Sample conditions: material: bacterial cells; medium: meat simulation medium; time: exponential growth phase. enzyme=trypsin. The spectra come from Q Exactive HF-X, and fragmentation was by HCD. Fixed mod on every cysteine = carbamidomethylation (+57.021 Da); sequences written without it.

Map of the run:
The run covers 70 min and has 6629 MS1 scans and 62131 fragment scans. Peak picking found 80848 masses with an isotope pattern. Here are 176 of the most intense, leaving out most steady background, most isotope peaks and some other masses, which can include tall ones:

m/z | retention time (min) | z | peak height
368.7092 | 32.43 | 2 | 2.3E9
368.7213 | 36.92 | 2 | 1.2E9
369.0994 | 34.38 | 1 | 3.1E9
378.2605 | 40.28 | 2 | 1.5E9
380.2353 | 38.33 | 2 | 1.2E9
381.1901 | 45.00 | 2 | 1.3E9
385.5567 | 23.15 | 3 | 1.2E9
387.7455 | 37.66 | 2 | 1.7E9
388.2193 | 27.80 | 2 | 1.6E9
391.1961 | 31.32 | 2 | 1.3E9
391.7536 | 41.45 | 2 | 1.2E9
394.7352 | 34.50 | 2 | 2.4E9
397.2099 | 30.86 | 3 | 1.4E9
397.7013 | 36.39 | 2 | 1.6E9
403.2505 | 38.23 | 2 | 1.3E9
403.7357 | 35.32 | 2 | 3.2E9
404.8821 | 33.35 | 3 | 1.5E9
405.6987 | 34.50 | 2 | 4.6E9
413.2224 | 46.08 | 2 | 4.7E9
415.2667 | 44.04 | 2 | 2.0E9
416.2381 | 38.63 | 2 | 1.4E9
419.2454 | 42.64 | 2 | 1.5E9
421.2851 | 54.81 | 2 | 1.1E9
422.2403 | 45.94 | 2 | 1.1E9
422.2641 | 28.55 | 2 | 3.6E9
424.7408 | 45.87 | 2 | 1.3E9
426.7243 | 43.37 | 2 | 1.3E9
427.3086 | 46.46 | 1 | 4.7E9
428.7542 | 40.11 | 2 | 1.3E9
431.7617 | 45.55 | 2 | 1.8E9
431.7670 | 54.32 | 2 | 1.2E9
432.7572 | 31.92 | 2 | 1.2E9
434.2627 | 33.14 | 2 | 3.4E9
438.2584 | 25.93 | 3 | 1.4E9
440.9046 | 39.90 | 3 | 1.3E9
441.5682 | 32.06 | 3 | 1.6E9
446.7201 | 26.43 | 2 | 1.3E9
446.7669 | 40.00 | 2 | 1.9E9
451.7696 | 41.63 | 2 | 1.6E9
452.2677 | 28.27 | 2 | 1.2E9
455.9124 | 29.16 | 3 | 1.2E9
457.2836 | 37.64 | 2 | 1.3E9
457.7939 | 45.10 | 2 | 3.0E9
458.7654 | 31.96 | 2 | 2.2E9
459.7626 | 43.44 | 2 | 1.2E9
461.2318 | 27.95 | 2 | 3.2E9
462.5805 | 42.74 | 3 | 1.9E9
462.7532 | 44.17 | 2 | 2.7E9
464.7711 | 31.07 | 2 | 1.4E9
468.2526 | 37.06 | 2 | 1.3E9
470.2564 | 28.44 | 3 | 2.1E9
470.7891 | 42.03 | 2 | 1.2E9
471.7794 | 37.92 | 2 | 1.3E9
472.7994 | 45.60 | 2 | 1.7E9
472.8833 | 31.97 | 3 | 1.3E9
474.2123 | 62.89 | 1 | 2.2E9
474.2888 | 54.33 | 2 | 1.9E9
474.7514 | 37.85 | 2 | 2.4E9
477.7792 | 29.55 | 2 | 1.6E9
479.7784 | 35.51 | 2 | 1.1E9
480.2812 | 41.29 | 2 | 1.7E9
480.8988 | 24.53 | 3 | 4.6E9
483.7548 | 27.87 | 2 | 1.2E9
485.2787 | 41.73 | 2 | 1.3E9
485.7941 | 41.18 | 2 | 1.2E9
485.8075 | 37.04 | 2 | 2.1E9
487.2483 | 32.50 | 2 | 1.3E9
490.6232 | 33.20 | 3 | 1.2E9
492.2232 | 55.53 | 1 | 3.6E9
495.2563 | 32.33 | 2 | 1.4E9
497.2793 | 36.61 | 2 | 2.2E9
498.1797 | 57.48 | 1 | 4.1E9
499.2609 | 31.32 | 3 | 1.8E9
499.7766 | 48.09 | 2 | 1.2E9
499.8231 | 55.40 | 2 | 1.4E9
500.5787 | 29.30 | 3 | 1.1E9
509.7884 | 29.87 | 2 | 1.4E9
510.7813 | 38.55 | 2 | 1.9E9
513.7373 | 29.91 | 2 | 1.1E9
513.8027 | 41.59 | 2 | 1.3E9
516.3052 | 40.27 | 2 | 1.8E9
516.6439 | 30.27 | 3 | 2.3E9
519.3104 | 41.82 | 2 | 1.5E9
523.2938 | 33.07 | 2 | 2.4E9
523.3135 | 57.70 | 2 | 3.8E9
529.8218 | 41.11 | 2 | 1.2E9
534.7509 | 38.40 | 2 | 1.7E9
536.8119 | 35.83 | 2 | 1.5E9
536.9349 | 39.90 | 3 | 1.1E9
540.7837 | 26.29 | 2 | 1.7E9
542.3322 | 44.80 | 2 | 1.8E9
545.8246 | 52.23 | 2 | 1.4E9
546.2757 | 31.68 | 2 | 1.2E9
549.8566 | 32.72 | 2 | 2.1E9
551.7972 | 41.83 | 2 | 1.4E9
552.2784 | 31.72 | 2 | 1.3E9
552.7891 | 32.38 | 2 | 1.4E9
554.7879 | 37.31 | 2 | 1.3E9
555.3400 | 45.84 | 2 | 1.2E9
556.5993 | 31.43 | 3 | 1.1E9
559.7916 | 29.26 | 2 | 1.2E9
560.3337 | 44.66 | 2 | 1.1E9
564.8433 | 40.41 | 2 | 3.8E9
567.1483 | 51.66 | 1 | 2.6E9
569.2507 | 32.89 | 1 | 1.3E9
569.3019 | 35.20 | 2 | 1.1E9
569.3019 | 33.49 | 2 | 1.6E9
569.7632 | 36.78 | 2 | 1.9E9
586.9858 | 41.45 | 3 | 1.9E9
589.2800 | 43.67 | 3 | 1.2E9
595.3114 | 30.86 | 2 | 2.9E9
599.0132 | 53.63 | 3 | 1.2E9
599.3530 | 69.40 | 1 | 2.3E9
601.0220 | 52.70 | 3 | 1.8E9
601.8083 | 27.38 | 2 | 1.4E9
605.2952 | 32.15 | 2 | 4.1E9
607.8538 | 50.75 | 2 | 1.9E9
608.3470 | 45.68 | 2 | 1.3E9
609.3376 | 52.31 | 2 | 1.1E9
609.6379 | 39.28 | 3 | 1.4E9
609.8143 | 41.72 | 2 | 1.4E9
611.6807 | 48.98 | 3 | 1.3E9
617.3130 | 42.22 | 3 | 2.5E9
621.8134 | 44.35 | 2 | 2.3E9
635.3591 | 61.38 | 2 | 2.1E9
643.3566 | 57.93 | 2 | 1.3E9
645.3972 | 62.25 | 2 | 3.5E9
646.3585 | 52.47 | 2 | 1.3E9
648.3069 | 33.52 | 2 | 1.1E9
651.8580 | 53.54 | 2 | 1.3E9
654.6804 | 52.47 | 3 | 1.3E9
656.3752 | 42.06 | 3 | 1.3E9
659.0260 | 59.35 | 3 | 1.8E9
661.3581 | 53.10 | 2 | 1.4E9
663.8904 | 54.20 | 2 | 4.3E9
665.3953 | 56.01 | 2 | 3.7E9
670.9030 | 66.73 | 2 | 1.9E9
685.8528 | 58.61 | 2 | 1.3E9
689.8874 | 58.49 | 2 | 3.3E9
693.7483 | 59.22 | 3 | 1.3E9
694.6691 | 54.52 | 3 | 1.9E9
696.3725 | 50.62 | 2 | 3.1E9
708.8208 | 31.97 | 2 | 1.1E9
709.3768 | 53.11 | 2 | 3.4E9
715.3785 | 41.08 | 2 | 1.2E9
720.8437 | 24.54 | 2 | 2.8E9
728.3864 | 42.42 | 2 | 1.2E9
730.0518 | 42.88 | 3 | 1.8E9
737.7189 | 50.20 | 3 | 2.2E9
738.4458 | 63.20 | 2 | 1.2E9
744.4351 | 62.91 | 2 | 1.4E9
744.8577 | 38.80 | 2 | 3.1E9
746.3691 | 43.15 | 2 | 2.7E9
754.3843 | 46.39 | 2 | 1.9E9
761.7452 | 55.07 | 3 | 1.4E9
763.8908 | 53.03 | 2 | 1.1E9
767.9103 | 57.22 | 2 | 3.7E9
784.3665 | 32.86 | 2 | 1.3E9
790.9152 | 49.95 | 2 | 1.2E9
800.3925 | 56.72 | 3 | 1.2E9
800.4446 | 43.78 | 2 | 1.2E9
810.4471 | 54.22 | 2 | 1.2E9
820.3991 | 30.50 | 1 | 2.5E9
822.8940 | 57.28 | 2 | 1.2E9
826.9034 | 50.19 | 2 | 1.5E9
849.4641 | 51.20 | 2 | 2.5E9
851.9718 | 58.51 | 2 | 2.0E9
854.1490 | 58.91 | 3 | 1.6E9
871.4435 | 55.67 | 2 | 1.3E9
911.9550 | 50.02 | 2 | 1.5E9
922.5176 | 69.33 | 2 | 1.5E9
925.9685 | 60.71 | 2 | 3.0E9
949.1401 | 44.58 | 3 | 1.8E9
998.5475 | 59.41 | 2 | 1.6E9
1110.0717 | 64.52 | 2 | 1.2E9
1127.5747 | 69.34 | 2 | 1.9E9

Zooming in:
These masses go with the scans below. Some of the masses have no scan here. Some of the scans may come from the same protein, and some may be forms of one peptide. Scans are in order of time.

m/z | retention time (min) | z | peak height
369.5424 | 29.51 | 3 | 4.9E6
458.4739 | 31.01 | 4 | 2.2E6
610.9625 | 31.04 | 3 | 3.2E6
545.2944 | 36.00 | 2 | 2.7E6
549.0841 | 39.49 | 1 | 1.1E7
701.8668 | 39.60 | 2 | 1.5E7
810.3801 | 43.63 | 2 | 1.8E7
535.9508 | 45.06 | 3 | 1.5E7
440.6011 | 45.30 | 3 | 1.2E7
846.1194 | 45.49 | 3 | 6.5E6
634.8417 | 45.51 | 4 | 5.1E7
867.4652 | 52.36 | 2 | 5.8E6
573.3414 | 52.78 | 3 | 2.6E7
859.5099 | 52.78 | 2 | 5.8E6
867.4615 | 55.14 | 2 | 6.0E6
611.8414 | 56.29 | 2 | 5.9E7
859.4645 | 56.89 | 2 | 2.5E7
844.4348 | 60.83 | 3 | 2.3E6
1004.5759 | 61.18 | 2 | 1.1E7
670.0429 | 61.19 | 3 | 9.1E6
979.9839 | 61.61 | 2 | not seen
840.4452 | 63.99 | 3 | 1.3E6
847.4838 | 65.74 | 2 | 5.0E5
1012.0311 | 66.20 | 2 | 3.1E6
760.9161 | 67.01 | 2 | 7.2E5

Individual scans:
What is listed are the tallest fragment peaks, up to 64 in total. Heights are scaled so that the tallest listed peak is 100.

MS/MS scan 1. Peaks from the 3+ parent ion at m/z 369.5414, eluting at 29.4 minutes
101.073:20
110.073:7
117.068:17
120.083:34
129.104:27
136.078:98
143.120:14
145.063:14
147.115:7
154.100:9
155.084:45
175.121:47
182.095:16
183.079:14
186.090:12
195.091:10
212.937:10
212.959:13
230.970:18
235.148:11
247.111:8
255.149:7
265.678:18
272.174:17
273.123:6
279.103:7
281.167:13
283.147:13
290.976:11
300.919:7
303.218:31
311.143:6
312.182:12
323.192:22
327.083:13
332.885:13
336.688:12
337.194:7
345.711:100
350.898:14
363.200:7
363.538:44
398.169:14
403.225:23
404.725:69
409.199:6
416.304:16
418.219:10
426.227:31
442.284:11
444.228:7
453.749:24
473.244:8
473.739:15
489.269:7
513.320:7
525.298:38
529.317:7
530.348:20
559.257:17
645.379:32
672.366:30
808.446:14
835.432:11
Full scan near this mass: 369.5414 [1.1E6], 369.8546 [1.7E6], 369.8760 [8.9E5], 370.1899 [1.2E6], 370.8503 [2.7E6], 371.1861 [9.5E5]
Ions assigned:
175.121: y1
303.218: y2
416.304: y3
530.348: y4
265.678: y4^2
645.379: y5
323.192: y5^2
808.446: y6
404.725: y6^2
513.320: y4-17
182.095: b2-18
183.079: b2-17
281.167: b3-18
444.228: b4-18
559.257: b5-18
101.073: a1
363.538: prec-18^3
136.078: imm Y
Candidates, best first: {"QAVYDNIKR": "99%"}
Further peaks fit a co-eluting peptide: SGQYFVNHR (3+, m/z 369.85): b2 145.063, b3 273.123, y2 312.182, y3 426.227, y4 525.298, y5 672.366, y6 835.432

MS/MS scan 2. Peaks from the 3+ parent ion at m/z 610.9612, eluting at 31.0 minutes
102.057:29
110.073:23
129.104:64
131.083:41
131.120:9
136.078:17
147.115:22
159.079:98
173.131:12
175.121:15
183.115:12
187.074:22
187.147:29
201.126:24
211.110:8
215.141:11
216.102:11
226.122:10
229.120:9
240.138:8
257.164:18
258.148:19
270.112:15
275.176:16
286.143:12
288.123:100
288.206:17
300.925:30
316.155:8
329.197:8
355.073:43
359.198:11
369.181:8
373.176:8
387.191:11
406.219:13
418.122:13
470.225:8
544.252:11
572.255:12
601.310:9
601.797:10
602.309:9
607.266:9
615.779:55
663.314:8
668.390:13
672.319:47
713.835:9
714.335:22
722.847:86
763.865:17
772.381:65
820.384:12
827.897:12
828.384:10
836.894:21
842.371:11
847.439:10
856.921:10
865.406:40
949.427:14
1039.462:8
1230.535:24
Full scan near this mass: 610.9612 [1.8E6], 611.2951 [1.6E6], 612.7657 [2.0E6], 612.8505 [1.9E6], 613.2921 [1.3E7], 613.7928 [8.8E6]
Ions assigned:
147.115: y1
275.176: y2
406.219: y3
820.384: y6
949.427: y7
572.255: y9^2
1230.535: y10
615.779: y10^2
672.319: y11^2
722.847: y12^2
772.381: y13^2
836.894: y14^2
865.406: y15^2
159.079: b2
288.123: b3
387.191: b4
601.310: b6
129.104: y1-18
257.164: y2-18
258.148: y2-17
607.266: y10-17^2
663.314: y11-18^2
713.835: y12-18^2
714.335: y12-17^2
763.865: y13-17^2
827.897: y14-18^2
828.384: y14-17^2
270.112: b3-18
369.181: b4-18
470.225: b5-18
131.083: a2
359.198: a4
173.131: internal-VT-28
183.115: internal-VT-18
187.074: internal-GE
187.147: internal-TI-28
201.126: internal-VT
211.110: internal-EV-18
215.141: internal-TI
229.120: internal-EV
286.143: internal-GEV
102.057: imm E
110.073: imm H
136.078: imm Y
Candidates, best first: {"TGEVTISGHEYNHMQK": "99%"}

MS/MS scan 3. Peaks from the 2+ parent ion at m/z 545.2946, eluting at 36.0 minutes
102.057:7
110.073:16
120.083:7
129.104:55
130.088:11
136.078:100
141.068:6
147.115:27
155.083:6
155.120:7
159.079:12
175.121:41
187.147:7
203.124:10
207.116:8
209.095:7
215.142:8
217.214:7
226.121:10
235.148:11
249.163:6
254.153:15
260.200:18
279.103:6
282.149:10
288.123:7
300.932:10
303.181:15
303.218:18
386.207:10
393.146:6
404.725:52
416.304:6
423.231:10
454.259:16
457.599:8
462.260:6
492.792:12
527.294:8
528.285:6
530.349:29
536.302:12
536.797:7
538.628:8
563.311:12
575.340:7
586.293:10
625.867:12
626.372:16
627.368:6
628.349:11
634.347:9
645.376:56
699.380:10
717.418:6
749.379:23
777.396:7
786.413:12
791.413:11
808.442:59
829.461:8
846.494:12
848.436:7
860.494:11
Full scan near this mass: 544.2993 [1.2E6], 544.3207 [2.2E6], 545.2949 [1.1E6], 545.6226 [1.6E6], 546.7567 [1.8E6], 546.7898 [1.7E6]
Relative to scan 1, the neutral mass is about 17.03 Da lighter. Recurring here: scan 1's y1, y2, y3, y4, y5, y6 and y6^2.
Ions assigned:
175.121: y1
303.218: y2
416.304: y3
530.349: y4
645.376: y5
808.442: y6
404.725: y6^2
454.259: y7^2
282.149: b3
627.368: y5-18
628.349: y5-17
791.413: y6-17
155.083: a2
254.153: a3
279.103: internal-YD
393.146: internal-YDN
136.078: imm Y
Candidates, best first: {"(pyro)-QAVYDNIKR": "99%"}

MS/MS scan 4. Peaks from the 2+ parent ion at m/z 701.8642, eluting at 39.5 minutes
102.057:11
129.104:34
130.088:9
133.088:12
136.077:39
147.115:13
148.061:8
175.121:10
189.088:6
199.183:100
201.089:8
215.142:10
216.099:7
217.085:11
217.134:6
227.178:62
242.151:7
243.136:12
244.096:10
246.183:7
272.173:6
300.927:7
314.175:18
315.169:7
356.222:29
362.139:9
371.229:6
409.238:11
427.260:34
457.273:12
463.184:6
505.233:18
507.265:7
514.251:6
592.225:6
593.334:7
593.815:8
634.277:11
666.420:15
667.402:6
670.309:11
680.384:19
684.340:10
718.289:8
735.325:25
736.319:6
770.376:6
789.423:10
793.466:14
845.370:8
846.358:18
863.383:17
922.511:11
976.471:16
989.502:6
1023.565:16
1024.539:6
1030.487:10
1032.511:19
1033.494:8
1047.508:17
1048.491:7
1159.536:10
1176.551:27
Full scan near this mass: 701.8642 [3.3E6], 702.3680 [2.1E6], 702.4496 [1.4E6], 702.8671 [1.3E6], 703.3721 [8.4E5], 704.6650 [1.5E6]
Ions assigned:
148.061: y1
505.233: y4
634.277: y5
735.325: y6
863.383: y7
976.471: y8
1047.508: y9
1176.551: y10
227.178: b2
356.222: b3
427.260: b4
244.096: y2-18
845.370: y7-18
846.358: y7-17
1030.487: y9-17
1159.536: y10-17
199.183: a2
201.089: internal-EA
215.142: internal-IE-28
242.151: internal-LQ
243.136: internal-IE
314.175: internal-IEA
102.057: imm E
Candidates, best first: {"LIEALQTEKDNE": "99%"}

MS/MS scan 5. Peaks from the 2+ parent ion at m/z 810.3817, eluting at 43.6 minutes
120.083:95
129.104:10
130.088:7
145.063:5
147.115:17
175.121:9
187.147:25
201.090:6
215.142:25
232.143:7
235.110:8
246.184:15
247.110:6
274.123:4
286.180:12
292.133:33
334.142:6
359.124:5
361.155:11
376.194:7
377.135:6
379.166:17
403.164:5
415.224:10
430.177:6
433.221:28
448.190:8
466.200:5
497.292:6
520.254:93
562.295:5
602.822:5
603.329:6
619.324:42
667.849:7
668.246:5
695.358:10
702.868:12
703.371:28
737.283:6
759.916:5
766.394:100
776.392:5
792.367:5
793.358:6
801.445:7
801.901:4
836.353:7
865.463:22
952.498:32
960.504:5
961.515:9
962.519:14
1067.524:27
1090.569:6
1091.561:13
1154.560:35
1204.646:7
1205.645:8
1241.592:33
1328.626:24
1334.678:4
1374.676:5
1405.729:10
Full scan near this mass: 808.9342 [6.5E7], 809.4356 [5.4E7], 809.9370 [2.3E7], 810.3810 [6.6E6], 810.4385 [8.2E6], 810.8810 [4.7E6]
Ions assigned:
175.121: y1
232.143: y2
433.221: y5
520.254: y6
619.324: y7
766.394: y8
865.463: y9
952.498: y10
1067.524: y11
1154.560: y12
1241.592: y13
1328.626: y14
145.063: b2
292.133: b3
379.166: b4
466.200: b5
274.123: b3-18
361.155: b4-18
448.190: b5-18
737.283: b8-18
836.353: b9-18
235.110: internal-FS
377.135: internal-SSSD
120.083: imm F
Candidates, best first: {"SGFSSSDSVFVSGGSGR": "99%"}

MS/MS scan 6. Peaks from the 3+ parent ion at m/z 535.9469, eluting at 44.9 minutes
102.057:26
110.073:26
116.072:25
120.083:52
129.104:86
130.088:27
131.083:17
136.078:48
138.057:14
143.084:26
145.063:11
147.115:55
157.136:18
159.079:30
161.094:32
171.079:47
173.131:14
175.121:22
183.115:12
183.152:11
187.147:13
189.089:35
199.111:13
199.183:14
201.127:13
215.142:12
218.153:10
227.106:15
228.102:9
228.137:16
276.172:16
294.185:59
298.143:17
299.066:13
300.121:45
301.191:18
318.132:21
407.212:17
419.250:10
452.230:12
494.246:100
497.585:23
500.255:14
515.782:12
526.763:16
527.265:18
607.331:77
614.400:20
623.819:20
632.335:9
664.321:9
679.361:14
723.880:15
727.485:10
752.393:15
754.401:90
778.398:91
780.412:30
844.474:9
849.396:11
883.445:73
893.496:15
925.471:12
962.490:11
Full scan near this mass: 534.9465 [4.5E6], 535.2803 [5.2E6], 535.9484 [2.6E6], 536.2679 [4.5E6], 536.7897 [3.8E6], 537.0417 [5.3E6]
Ions assigned:
175.121: y1
452.230: y3
679.361: y5
780.412: y6
893.496: y7
515.782: y8^2
623.819: y10^2
723.880: y12^2
752.393: y13^2
159.079: b2
228.102: b3-18
131.083: a2
110.073: imm H
136.078: imm Y
Candidates, best first: {"TGSITDHLTNLYNR at M+1": "99%"}

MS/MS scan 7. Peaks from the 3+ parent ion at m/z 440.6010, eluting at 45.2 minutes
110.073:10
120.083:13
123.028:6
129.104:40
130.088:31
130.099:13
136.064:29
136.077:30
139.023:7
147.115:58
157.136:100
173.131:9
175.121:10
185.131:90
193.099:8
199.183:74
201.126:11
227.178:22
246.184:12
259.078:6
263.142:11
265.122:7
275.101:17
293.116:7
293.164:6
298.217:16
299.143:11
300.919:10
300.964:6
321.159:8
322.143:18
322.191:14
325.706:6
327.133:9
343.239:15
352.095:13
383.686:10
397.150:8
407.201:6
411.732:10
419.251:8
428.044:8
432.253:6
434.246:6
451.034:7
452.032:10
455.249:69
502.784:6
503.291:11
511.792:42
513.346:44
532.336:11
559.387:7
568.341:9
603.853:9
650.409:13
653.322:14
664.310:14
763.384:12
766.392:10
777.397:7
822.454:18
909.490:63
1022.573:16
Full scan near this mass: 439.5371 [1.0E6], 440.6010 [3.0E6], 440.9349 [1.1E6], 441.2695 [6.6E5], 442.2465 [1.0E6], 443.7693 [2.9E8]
Ions assigned:
147.115: y1
246.184: y2
513.346: y5
650.409: y6
325.706: y6^2
822.454: y8
411.732: y8^2
909.490: y9
455.249: y9^2
1022.573: y10
511.792: y10^2
603.853: y12^2
185.131: b2
298.217: b3
129.104: y1-18
130.088: y1-17
502.784: y10-18^2
157.136: a2
173.131: internal-LS-28
199.183: internal-LL-28
201.126: internal-LS
227.178: internal-LL
397.150: internal-SGDH
110.073: imm H
Candidates, best first: {"LALLSGDHPGIVK": "99%"}

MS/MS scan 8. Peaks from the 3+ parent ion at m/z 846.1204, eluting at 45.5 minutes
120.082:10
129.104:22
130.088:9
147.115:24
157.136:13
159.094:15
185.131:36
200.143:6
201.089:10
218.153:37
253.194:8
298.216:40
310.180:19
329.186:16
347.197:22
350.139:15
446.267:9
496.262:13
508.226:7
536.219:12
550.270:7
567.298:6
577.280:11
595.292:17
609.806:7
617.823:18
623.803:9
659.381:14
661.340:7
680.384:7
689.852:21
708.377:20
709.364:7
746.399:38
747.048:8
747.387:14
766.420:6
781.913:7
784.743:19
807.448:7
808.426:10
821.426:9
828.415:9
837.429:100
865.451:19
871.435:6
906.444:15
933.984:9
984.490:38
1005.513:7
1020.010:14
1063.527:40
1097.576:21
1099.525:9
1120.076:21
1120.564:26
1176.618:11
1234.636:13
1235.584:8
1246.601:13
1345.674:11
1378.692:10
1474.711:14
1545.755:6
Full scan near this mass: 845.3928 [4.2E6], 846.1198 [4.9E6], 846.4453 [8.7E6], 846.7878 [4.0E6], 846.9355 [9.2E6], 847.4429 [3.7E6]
Against scan 7, this peptide measures about 1216.56 Da heavier. Recurring here: scan 7's b2, b3 and y1. Shifted by that mass, divided by the ion's charge: that scan's y6^2 to 933.984 (y18^2 here), y8^2 to 1020.010 (y20^2 here), y9^2 to 1063.527 (y21^2 here), y10^2 to 1120.076 (y22^2 here).
Ions assigned:
147.115: y1
659.381: y7
906.444: y9
1005.513: y10
1235.584: y12
865.451: y17^2
933.984: y18^2
1020.010: y20^2
1063.527: y21^2
1120.076: y22^2
747.048: y22^3
1176.618: y23^2
784.743: y23^3
808.426: y24^3
185.131: b2
298.216: b3
807.448: b8
766.420: b15^2
129.104: y1-18
130.088: y1-17
157.136: a2
747.387: y22^3 M+1
Candidates, best first: {"LALLSGDHPGIVKDDVCSPGGSTIK": "90%"}
Further peaks fit a co-eluting peptide: EALGSHIYNNFVEAK (2+, m/z 846.44): b2 201.089, y2 218.153, y3 347.197, y4 446.267, b6 595.292, b7 708.377, y7 821.426, y8 984.490, y9 1097.576, b10 1099.525, y10 1234.636, b11 1246.601, b12 1345.674, y12 1378.692, b13 1474.711, b14 1545.755

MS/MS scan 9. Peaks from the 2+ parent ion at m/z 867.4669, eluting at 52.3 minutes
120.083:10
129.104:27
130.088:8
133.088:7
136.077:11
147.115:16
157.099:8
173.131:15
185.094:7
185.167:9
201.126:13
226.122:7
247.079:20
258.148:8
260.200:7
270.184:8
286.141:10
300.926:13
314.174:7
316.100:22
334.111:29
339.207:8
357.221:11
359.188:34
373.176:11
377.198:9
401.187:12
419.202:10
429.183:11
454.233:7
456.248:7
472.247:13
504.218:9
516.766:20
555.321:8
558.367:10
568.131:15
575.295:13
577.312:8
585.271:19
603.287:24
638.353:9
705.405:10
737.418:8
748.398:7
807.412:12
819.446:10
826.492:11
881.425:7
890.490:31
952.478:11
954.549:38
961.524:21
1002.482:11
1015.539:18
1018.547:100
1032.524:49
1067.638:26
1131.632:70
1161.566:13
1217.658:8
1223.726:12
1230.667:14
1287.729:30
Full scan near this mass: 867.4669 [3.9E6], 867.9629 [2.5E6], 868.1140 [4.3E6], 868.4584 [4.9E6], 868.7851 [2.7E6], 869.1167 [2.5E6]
Ions assigned:
147.115: y1
260.200: y2
558.367: y6
705.405: y7
890.490: y9
961.524: y10
1018.547: y11
1131.632: y12
1287.729: y14
247.079: b2
334.111: b3
504.218: b5
603.287: b6
129.104: y1-18
130.088: y1-17
826.492: y9-64
954.549: y11-64
1067.638: y12-64
1223.726: y14-64
316.100: b3-18
429.183: b4-18
585.271: b6-18
575.295: a6
157.099: internal-GV
173.131: internal-SI-28
201.126: internal-SI
258.148: internal-SIG
270.184: internal-IGV
373.176: internal-DSIG
Candidates, best first: {"MDSIGVIGAGQM(ox)GGALLK": "99%"}

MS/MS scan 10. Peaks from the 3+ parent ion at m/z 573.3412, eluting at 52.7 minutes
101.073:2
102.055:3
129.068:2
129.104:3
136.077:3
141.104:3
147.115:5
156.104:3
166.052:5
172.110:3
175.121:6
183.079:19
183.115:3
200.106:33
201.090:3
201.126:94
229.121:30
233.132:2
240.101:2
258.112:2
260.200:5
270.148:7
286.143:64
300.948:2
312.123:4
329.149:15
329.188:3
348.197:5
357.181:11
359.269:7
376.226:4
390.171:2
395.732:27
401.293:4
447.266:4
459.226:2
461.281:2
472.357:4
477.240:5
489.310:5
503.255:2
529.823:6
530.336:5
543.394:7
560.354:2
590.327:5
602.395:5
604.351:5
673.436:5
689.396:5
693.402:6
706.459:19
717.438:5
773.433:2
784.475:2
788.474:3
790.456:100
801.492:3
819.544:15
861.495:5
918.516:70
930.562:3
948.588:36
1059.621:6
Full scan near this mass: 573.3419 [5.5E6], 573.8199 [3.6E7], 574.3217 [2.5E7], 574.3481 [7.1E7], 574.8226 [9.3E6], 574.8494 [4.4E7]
Ions assigned:
147.115: y1
376.226: y4
489.310: y5
602.395: y6
673.436: y7
801.492: y8
604.351: b5
717.438: b6
788.474: b7
129.104: y1-18
201.126: y2-17
784.475: y8-17
101.073: imm Q
102.055: imm E
136.077: imm Y
Candidates, best first: {"KQAYLLAEQAILGTAK": "99%"}

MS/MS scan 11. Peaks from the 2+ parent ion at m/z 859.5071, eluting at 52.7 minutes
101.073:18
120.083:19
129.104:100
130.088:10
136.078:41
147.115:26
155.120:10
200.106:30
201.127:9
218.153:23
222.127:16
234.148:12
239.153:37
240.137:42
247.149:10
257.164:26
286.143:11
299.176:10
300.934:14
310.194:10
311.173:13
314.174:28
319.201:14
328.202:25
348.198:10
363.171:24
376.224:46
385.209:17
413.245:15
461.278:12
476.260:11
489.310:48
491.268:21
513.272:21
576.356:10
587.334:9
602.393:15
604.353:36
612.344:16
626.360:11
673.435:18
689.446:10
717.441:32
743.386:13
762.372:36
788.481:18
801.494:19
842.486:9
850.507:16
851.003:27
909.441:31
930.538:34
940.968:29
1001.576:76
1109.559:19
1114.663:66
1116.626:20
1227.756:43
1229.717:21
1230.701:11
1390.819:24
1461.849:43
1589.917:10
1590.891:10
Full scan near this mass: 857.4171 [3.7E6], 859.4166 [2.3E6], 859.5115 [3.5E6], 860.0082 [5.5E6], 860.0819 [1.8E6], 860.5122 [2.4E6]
Same neutral mass as scan 10, at another charge and at about the same time. Shared peaks include scan 10's b6, b7, y1, y4, y5, y6, y7 and y8.
Ions assigned:
147.115: y1
218.153: y2
319.201: y3
376.224: y4
489.310: y5
602.393: y6
673.435: y7
801.494: y8
930.538: y9
1001.576: y10
1114.663: y11
1227.756: y12
1390.819: y13
1461.849: y14
1589.917: y15
257.164: b2
328.202: b3
491.268: b4
604.353: b5
717.441: b6
788.481: b7
1116.626: b10
1229.717: b11
129.104: y1-18
130.088: y1-17
201.127: y2-17
239.153: b2-18
240.137: b2-17
310.194: b3-18
311.173: b3-17
576.356: a5
689.446: a6
850.507: prec-18^2
200.106: internal-QA
314.174: internal-LAE
348.198: internal-AYL
363.171: internal-QAY
476.260: internal-QAYL
101.073: imm Q
136.078: imm Y
851.003: prec-18^2 M+1
Candidates, best first: {"KQAYLLAEQAILGTAK": "99%"}
Further peaks fit a co-eluting peptide: EKDQTDSLTGTYQSLFGEDQVSK (3+, m/z 859.42): y2 234.148, y4 461.278, y7 762.372, y8 909.441, y10 1109.559

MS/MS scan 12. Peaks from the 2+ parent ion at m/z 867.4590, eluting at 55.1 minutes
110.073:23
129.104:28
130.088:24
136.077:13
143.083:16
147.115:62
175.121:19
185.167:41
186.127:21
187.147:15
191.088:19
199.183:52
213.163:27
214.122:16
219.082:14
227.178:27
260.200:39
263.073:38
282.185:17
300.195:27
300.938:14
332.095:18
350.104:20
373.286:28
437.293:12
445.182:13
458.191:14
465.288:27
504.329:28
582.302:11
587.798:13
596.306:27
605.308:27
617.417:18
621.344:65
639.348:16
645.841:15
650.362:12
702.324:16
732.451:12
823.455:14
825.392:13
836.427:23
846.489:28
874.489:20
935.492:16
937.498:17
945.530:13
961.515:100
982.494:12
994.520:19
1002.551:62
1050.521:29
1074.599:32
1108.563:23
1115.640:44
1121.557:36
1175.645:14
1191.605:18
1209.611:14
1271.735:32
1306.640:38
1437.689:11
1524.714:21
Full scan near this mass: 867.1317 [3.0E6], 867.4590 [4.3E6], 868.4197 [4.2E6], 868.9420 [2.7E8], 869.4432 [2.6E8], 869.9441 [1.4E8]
Ions assigned:
147.115: y1
260.200: y2
373.286: y3
874.489: y9
945.530: y10
1002.551: y11
1115.640: y12
1271.735: y14
263.073: b2
350.104: b3
129.104: y1-18
130.088: y1-17
332.095: b3-18
445.182: b4-18
Candidates, best first: {"M(ox)DSIGVIGAGQMGGALLK": "99%"}

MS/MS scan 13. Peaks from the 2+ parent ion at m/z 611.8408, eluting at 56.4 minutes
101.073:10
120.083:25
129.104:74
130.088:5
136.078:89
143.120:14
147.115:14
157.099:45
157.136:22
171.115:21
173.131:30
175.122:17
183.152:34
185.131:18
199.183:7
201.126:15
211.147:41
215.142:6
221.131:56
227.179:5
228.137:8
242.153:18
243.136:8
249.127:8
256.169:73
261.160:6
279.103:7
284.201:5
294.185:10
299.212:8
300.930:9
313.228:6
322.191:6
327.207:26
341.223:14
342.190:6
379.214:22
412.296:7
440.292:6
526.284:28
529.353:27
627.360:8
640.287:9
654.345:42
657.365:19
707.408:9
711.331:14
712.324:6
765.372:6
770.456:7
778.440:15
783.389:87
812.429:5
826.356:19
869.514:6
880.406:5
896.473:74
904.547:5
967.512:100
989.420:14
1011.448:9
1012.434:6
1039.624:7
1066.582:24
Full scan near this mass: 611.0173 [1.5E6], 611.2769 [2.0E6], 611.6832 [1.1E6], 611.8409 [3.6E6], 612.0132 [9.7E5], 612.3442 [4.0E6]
Ions assigned:
175.122: y1
322.191: y2
379.214: y3
526.284: y4
654.345: y5
783.389: y6
896.473: y7
967.512: y8
1066.582: y9
157.099: b2
256.169: b3
327.207: b4
440.292: b5
765.372: y6-18
129.104: a2
299.212: a4
412.296: a5
143.120: internal-VA-28
171.115: internal-VA
215.142: internal-LE-28
243.136: internal-LE
284.201: internal-VAL
101.073: imm Q
120.083: imm F
Candidates, best first: {"GVVALEQFGFR": "99%"}
Further peaks fit a co-eluting peptide: AIGLVIPELNGK (2+, m/z 612.38): y1 147.115, b2 185.131, b3 242.153, y6 657.365, y7 770.456, y10 1039.624

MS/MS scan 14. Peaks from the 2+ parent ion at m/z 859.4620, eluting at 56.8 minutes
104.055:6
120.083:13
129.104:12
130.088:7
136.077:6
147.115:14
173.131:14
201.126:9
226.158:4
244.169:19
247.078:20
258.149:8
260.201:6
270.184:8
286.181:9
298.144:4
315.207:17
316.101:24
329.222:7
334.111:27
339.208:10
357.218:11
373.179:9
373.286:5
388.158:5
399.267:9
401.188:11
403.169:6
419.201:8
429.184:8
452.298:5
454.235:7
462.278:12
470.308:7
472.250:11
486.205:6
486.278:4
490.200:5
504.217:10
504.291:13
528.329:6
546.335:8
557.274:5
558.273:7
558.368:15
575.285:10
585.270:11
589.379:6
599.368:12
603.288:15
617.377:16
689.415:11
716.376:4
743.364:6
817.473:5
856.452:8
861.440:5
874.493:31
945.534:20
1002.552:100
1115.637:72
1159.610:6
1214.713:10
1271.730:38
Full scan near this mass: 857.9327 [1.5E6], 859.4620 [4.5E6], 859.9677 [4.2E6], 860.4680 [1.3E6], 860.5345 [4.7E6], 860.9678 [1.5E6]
Against scan 12, this peptide measures about 15.99 Da lighter. Recurring here: scan 12's y1, y2, y3, y9, y10, y11, y12 and y14. Moved by the same mass: scan 12's b2 to 247.078, b3 to 334.111.
Ions assigned:
147.115: y1
260.201: y2
373.286: y3
558.368: y6
689.415: y7
817.473: y8
874.493: y9
945.534: y10
1002.552: y11
1115.637: y12
1214.713: y13
1271.730: y14
247.078: b2
334.111: b3
504.217: b5
603.288: b6
716.376: b7
129.104: y1-18
130.088: y1-17
316.101: b3-18
429.184: b4-18
486.205: b5-18
173.131: internal-SI-28
201.126: internal-SI
258.149: internal-SIG
270.184: internal-IGV
357.218: internal-SIGV
373.179: internal-DSIG
104.055: imm M
Candidates, best first: {"MDSIGVIGAGQMGGALLK": "99%"}

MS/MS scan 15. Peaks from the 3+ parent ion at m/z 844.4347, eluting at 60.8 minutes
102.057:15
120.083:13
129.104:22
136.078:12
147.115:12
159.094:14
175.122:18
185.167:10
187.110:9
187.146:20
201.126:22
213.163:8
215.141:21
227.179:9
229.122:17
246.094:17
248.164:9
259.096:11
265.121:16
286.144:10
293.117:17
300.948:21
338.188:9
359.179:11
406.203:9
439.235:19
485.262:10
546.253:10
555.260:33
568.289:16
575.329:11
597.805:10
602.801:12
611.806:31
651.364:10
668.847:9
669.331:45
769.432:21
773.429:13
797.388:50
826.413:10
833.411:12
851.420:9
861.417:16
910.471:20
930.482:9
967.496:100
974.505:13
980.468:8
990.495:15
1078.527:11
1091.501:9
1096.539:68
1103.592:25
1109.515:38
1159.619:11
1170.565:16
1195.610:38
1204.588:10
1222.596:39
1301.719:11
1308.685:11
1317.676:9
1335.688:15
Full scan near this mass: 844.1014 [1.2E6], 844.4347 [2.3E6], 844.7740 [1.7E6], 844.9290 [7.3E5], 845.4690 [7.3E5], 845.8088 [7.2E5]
Ions assigned:
175.122: y1
338.188: y2
439.235: y3
669.331: y5
797.388: y6
910.471: y7
967.496: y8
1096.539: y9
1195.610: y10
1308.685: y11
293.117: b2
851.420: b7
980.468: b8
1109.515: b9
555.260: b9^2
1222.596: b10
611.806: b10^2
1335.688: b11
1078.527: y9-18
833.411: b7-18
1091.501: b9-18
546.253: b9-18^2
1204.588: b10-18
602.801: b10-18^2
1317.676: b11-18
102.057: a1
265.121: a2
185.167: internal-LV-28
187.146: internal-TI-28
201.126: internal-VE-28
213.163: internal-LV
215.141: internal-TI
227.179: internal-LL
229.122: internal-VE
259.096: internal-EE
286.144: internal-VEG
136.078: imm Y
Candidates, best first: {"EYSKETIEELLVEGIQTETYR at M+1": "99%"}

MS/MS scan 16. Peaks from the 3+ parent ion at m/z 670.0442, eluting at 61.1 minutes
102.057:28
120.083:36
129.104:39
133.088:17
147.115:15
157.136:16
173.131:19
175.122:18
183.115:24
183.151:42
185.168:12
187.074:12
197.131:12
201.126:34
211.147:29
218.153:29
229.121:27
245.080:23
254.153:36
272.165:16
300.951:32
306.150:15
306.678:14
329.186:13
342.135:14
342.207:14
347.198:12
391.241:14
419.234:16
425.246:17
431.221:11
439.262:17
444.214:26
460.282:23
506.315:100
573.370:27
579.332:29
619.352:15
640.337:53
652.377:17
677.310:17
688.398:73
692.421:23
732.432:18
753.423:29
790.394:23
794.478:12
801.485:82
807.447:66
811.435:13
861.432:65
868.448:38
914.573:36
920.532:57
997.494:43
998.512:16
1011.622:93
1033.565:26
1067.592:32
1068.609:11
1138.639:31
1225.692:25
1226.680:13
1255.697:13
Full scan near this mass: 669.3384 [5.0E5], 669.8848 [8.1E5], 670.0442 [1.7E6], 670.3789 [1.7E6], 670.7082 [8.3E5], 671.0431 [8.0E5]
Ions assigned:
147.115: y1
218.153: y2
347.198: y3
460.282: y4
573.370: y5
688.398: y6
801.485: y7
914.573: y8
1011.622: y9
506.315: y9^2
1255.697: y11
187.074: b2
444.214: b4
640.337: b6
753.423: b7
868.448: b8
997.494: b9
129.104: y1-18
201.126: y2-17
329.186: y3-18
619.352: y11-18^2
183.151: internal-PL-28
197.131: internal-PV
211.147: internal-PL
229.121: internal-ID
245.080: internal-DE
342.135: internal-DEP
342.207: internal-LID
425.246: internal-PVID
439.262: internal-EPVI
102.057: imm E
Candidates, best first: {"GEKEPVIDEPLIDILEAK": "99%"}

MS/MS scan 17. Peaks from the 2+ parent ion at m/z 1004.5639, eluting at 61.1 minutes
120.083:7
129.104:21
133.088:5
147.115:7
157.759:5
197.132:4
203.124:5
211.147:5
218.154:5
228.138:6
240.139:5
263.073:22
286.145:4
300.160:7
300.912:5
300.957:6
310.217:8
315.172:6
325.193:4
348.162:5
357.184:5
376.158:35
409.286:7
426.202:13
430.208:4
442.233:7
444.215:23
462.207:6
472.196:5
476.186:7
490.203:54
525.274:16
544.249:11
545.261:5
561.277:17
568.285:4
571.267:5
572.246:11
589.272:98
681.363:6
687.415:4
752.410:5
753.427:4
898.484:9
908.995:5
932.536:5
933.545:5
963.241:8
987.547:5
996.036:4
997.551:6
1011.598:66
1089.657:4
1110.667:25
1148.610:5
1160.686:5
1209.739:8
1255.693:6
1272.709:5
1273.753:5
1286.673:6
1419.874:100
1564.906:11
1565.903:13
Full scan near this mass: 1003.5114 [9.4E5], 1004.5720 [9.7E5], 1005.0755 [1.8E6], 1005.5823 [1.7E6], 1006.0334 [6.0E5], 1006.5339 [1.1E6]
The same neutral mass as scan 16, in a different charge state and at about the same time. The peaks in common include scan 16's b4, b7, y1, y2 and y11.
Ions assigned:
147.115: y1
218.154: y2
1255.693: y11
1564.906: y14
315.172: b3
444.215: b4
753.427: b7
129.104: y1-18
426.202: b4-18
996.036: prec-17^2
1565.903: y14 M+1
Candidates, best first: {"GEKEPVIDEPLIDILEAK": "90%"}

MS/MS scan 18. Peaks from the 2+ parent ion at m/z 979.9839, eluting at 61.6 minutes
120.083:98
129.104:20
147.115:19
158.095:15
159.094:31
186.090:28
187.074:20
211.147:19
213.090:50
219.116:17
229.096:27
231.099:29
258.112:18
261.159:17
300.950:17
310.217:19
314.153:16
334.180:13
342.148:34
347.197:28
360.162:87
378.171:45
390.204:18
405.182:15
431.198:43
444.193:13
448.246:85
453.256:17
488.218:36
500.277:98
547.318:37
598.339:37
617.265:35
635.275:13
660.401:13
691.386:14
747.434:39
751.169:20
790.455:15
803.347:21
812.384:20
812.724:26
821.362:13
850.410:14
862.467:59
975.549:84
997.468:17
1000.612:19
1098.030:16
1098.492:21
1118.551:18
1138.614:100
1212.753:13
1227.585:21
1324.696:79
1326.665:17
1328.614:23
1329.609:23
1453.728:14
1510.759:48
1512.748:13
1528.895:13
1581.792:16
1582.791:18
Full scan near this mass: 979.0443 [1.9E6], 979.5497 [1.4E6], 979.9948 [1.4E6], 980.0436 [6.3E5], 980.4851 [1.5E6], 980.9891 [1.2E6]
Ions assigned:
147.115: y1
347.197: y3
448.246: y4
547.318: y5
660.401: y6
747.434: y7
862.467: y8
975.549: y9
1138.614: y10
1324.696: y11
1453.728: y12
1510.759: y13
1581.792: y14
231.099: b2
378.171: b3
635.275: b6
821.362: b7
129.104: y1-18
213.090: b2-18
360.162: b3-18
431.198: b4-18
488.218: b5-18
617.265: b6-18
803.347: b7-18
187.074: internal-GE
219.116: internal-FA
258.112: internal-AGE
405.182: internal-FAGE
444.193: internal-AGEW
120.083: imm F
159.094: imm W
1582.791: y14 M+1
Candidates, best first: {"ETFAGEWYLDSLVTAEK": "99%"}

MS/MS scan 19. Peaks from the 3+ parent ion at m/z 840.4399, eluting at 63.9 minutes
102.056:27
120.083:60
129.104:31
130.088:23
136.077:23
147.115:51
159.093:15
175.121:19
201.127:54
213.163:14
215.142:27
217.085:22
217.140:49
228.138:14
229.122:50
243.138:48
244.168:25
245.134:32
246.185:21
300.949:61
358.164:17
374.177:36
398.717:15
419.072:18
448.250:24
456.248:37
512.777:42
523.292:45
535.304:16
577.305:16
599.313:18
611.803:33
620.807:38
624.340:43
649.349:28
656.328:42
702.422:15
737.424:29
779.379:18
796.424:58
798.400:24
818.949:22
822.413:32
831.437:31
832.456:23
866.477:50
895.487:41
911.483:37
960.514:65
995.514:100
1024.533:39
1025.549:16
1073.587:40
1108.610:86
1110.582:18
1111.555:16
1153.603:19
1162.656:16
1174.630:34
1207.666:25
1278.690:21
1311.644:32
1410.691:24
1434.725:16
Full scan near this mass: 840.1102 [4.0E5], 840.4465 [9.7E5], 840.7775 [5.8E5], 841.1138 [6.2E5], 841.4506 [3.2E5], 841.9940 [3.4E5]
Ions assigned:
147.115: y1
246.185: y2
523.292: y4
624.340: y5
737.424: y6
866.477: y7
995.514: y8
1108.610: y9
1207.666: y10
1278.690: y11
535.304: b5
649.349: b6
796.424: b7
398.717: b7^2
895.487: b8
448.250: b8^2
1024.533: b9
512.777: b9^2
1111.555: b10
620.807: b11^2
1311.644: b12
656.328: b12^2
1410.691: b13
129.104: y1-18
130.088: y1-17
779.379: b7-17
611.803: b11-18^2
201.127: internal-VE-28
213.163: internal-VI
215.142: internal-LT
217.085: internal-ES
229.122: internal-VE
243.138: internal-IE
102.056: imm E
120.083: imm F
136.077: imm Y
Candidates, best first: {"LHNVANFVESEAVIEELTNYVK at M+1": "99%"}

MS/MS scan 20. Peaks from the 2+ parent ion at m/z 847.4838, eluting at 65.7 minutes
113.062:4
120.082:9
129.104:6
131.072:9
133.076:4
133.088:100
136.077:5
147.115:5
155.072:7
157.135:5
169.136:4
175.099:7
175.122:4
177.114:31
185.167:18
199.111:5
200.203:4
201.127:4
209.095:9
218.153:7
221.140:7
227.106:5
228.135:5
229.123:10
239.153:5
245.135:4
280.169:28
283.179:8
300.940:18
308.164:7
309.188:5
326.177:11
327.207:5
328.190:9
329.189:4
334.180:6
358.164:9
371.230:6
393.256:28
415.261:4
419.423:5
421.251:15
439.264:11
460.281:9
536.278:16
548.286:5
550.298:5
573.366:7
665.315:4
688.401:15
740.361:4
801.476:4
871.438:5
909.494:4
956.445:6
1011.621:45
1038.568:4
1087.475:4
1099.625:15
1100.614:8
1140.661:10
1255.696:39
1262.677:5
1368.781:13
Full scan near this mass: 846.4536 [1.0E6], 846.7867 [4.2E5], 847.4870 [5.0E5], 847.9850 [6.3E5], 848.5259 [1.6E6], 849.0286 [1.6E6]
Against scan 16, this peptide measures about 314.16 Da lighter. Recurring here: that scan's y1, y2, y4, y5, y6, y7, y9 and y11. Moved by the same mass: scan 16's b6 to 326.177 (b3 here), b7 to 439.264 (b4 here).
Ions assigned:
147.115: y1
218.153: y2
460.281: y4
573.366: y5
688.401: y6
801.476: y7
1011.621: y9
1140.661: y10
1255.696: y11
1368.781: y12
227.106: b2
326.177: b3
439.264: b4
129.104: y1-18
201.127: y2-17
329.189: y3-18
209.095: b2-18
308.164: b3-18
421.251: b4-18
536.278: b5-18
665.315: b6-18
199.111: a2
328.190: internal-VID
358.164: internal-IDE
Candidates, best first: {"EPVIDEPLIDILEAK": "90%"}

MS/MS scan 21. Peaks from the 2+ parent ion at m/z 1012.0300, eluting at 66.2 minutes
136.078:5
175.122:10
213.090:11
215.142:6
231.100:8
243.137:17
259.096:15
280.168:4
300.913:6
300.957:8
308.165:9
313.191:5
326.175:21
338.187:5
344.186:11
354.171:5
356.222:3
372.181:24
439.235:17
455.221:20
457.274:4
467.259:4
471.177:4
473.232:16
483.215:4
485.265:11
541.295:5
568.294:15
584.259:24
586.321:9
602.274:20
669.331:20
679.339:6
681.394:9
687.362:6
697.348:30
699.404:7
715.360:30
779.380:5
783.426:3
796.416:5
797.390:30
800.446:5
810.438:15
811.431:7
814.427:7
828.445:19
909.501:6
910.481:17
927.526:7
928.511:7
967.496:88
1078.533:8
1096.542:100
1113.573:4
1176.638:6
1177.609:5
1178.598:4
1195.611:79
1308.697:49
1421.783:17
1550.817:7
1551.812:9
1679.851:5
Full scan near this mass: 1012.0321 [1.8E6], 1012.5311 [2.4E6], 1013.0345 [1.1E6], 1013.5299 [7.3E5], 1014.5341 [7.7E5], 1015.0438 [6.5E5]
Ions assigned:
175.122: y1
338.187: y2
439.235: y3
669.331: y5
797.390: y6
910.481: y7
967.496: y8
1096.542: y9
1195.611: y10
1308.697: y11
1421.783: y12
1550.817: y13
231.100: b2
344.186: b3
473.232: b4
602.274: b5
715.360: b6
828.445: b7
1113.573: b10
779.380: y6-18
1078.533: y9-18
1177.609: y10-18
213.090: b2-18
326.175: b3-18
455.221: b4-18
584.259: b5-18
697.348: b6-18
810.438: b7-18
909.501: b8-18
687.362: a6
800.446: a7
215.142: internal-TI
243.137: internal-IE
259.096: internal-EE
354.171: internal-IEE-18
356.222: internal-ELL
372.181: internal-IEE
485.265: internal-IEEL
136.078: imm Y
1551.812: y13 M+1
Candidates, best first: {"ETIEELLVEGIQTETYR": "99%"}

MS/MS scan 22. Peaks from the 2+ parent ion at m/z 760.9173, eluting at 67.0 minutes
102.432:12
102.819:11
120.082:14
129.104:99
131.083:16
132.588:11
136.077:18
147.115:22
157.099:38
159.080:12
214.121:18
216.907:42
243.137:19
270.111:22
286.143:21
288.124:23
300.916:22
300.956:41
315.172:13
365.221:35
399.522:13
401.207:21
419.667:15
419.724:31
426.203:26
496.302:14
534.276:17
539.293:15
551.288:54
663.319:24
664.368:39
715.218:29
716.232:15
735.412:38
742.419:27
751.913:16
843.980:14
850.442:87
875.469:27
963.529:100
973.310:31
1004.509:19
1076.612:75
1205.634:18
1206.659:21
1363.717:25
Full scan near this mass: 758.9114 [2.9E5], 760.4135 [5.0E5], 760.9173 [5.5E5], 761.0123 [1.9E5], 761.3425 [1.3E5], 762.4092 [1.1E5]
Ions assigned:
147.115: y1
365.221: y3
551.288: y5
664.368: y6
735.412: y7
850.442: y8
963.529: y9
1076.612: y10
1205.634: y11
1363.717: y13
157.099: b2
214.121: b3
315.172: b4
426.203: b5-18
539.293: b6-18
129.104: a2
751.913: prec-17^2
243.137: internal-EL
270.111: internal-GTE-18
288.124: internal-GTE
401.207: internal-GTEL
120.082: imm F
Candidates, best first: {"GVGTELLDALGEFAK at M+1": "99%"}

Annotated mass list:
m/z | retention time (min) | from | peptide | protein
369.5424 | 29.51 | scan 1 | QAVYDNIKR | UPF0122 protein RAK27_17255 (A0AAW9K744)
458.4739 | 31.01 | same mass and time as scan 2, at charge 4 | TGEVTISGHEYNHMQK | GNAT family N-acetyltransferase (A0AAW9JZK9)
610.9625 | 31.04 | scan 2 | TGEVTISGHEYNHMQK | GNAT family N-acetyltransferase (A0AAW9JZK9)
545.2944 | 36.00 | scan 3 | (pyro)-QAVYDNIKR | UPF0122 protein RAK27_17255 (A0AAW9K744)
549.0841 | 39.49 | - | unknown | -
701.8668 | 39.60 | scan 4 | LIEALQTEKDNE | UPF0122 protein RAK27_17255 (A0AAW9K744)
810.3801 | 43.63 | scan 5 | SGFSSSDSVFVSGGSGR | proC
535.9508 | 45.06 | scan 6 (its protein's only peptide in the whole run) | TGSITDHLTNLYNR at M+1 | GGDEF domain-containing protein (A0AAW9JT10) (rests on one peptide)
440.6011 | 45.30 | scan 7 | LALLSGDHPGIVK | proC
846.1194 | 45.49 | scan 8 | LALLSGDHPGIVKDDVCSPGGSTIK | proC
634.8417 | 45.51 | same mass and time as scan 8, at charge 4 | LALLSGDHPGIVKDDVCSPGGSTIK | proC
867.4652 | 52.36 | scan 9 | MDSIGVIGAGQM(ox)GGALLK | proC
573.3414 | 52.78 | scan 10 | KQAYLLAEQAILGTAK | proC
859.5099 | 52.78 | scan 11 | KQAYLLAEQAILGTAK | proC
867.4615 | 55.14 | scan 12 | M(ox)DSIGVIGAGQMGGALLK | proC
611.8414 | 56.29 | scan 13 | GVVALEQFGFR | proC
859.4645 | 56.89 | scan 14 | MDSIGVIGAGQMGGALLK | proC
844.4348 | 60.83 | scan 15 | EYSKETIEELLVEGIQTETYR at M+1 | GNAT family N-acetyltransferase (A0AAW9JZK9)
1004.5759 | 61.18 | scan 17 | GEKEPVIDEPLIDILEAK | GNAT family N-acetyltransferase (A0AAW9JZK9)
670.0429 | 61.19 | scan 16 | GEKEPVIDEPLIDILEAK | GNAT family N-acetyltransferase (A0AAW9JZK9)
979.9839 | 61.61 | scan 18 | ETFAGEWYLDSLVTAEK | GNAT family N-acetyltransferase (A0AAW9JZK9)
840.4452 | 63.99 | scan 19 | LHNVANFVESEAVIEELTNYVK at M+1 | UPF0122 protein RAK27_17255 (A0AAW9K744)
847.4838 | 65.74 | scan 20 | EPVIDEPLIDILEAK | GNAT family N-acetyltransferase (A0AAW9JZK9)
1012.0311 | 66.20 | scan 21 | ETIEELLVEGIQTETYR | GNAT family N-acetyltransferase (A0AAW9JZK9)
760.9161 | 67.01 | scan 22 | GVGTELLDALGEFAK at M+1 | GNAT family N-acetyltransferase (A0AAW9JZK9)

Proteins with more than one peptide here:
- Scans 1, 3, 4 and 19: 3 peptides of UPF0122 protein RAK27_17255 (RAK27_17255, A0AAW9K744). These scans cover residues 50-58, 70-91 and 103-114 of its 114 residues.
- Scans 2, 15, 16, 17, 18, 20, 21 and 22: 7 peptides of GNAT family N-acetyltransferase (RAK27_02850, A0AAW9JZK9). These scans cover residues 31-51, 75-92, 105-121, 126-140 and 170-185 of its 187 residues.
- Scans 5, 7, 8, 9, 10, 11, 12, 13 and 14: 6 peptides of Pyrroline-5-carboxylate reductase (proC, A0AAW9JUV1). These scans cover residues 7-24, 29-45 and 203-254 of its 267 residues.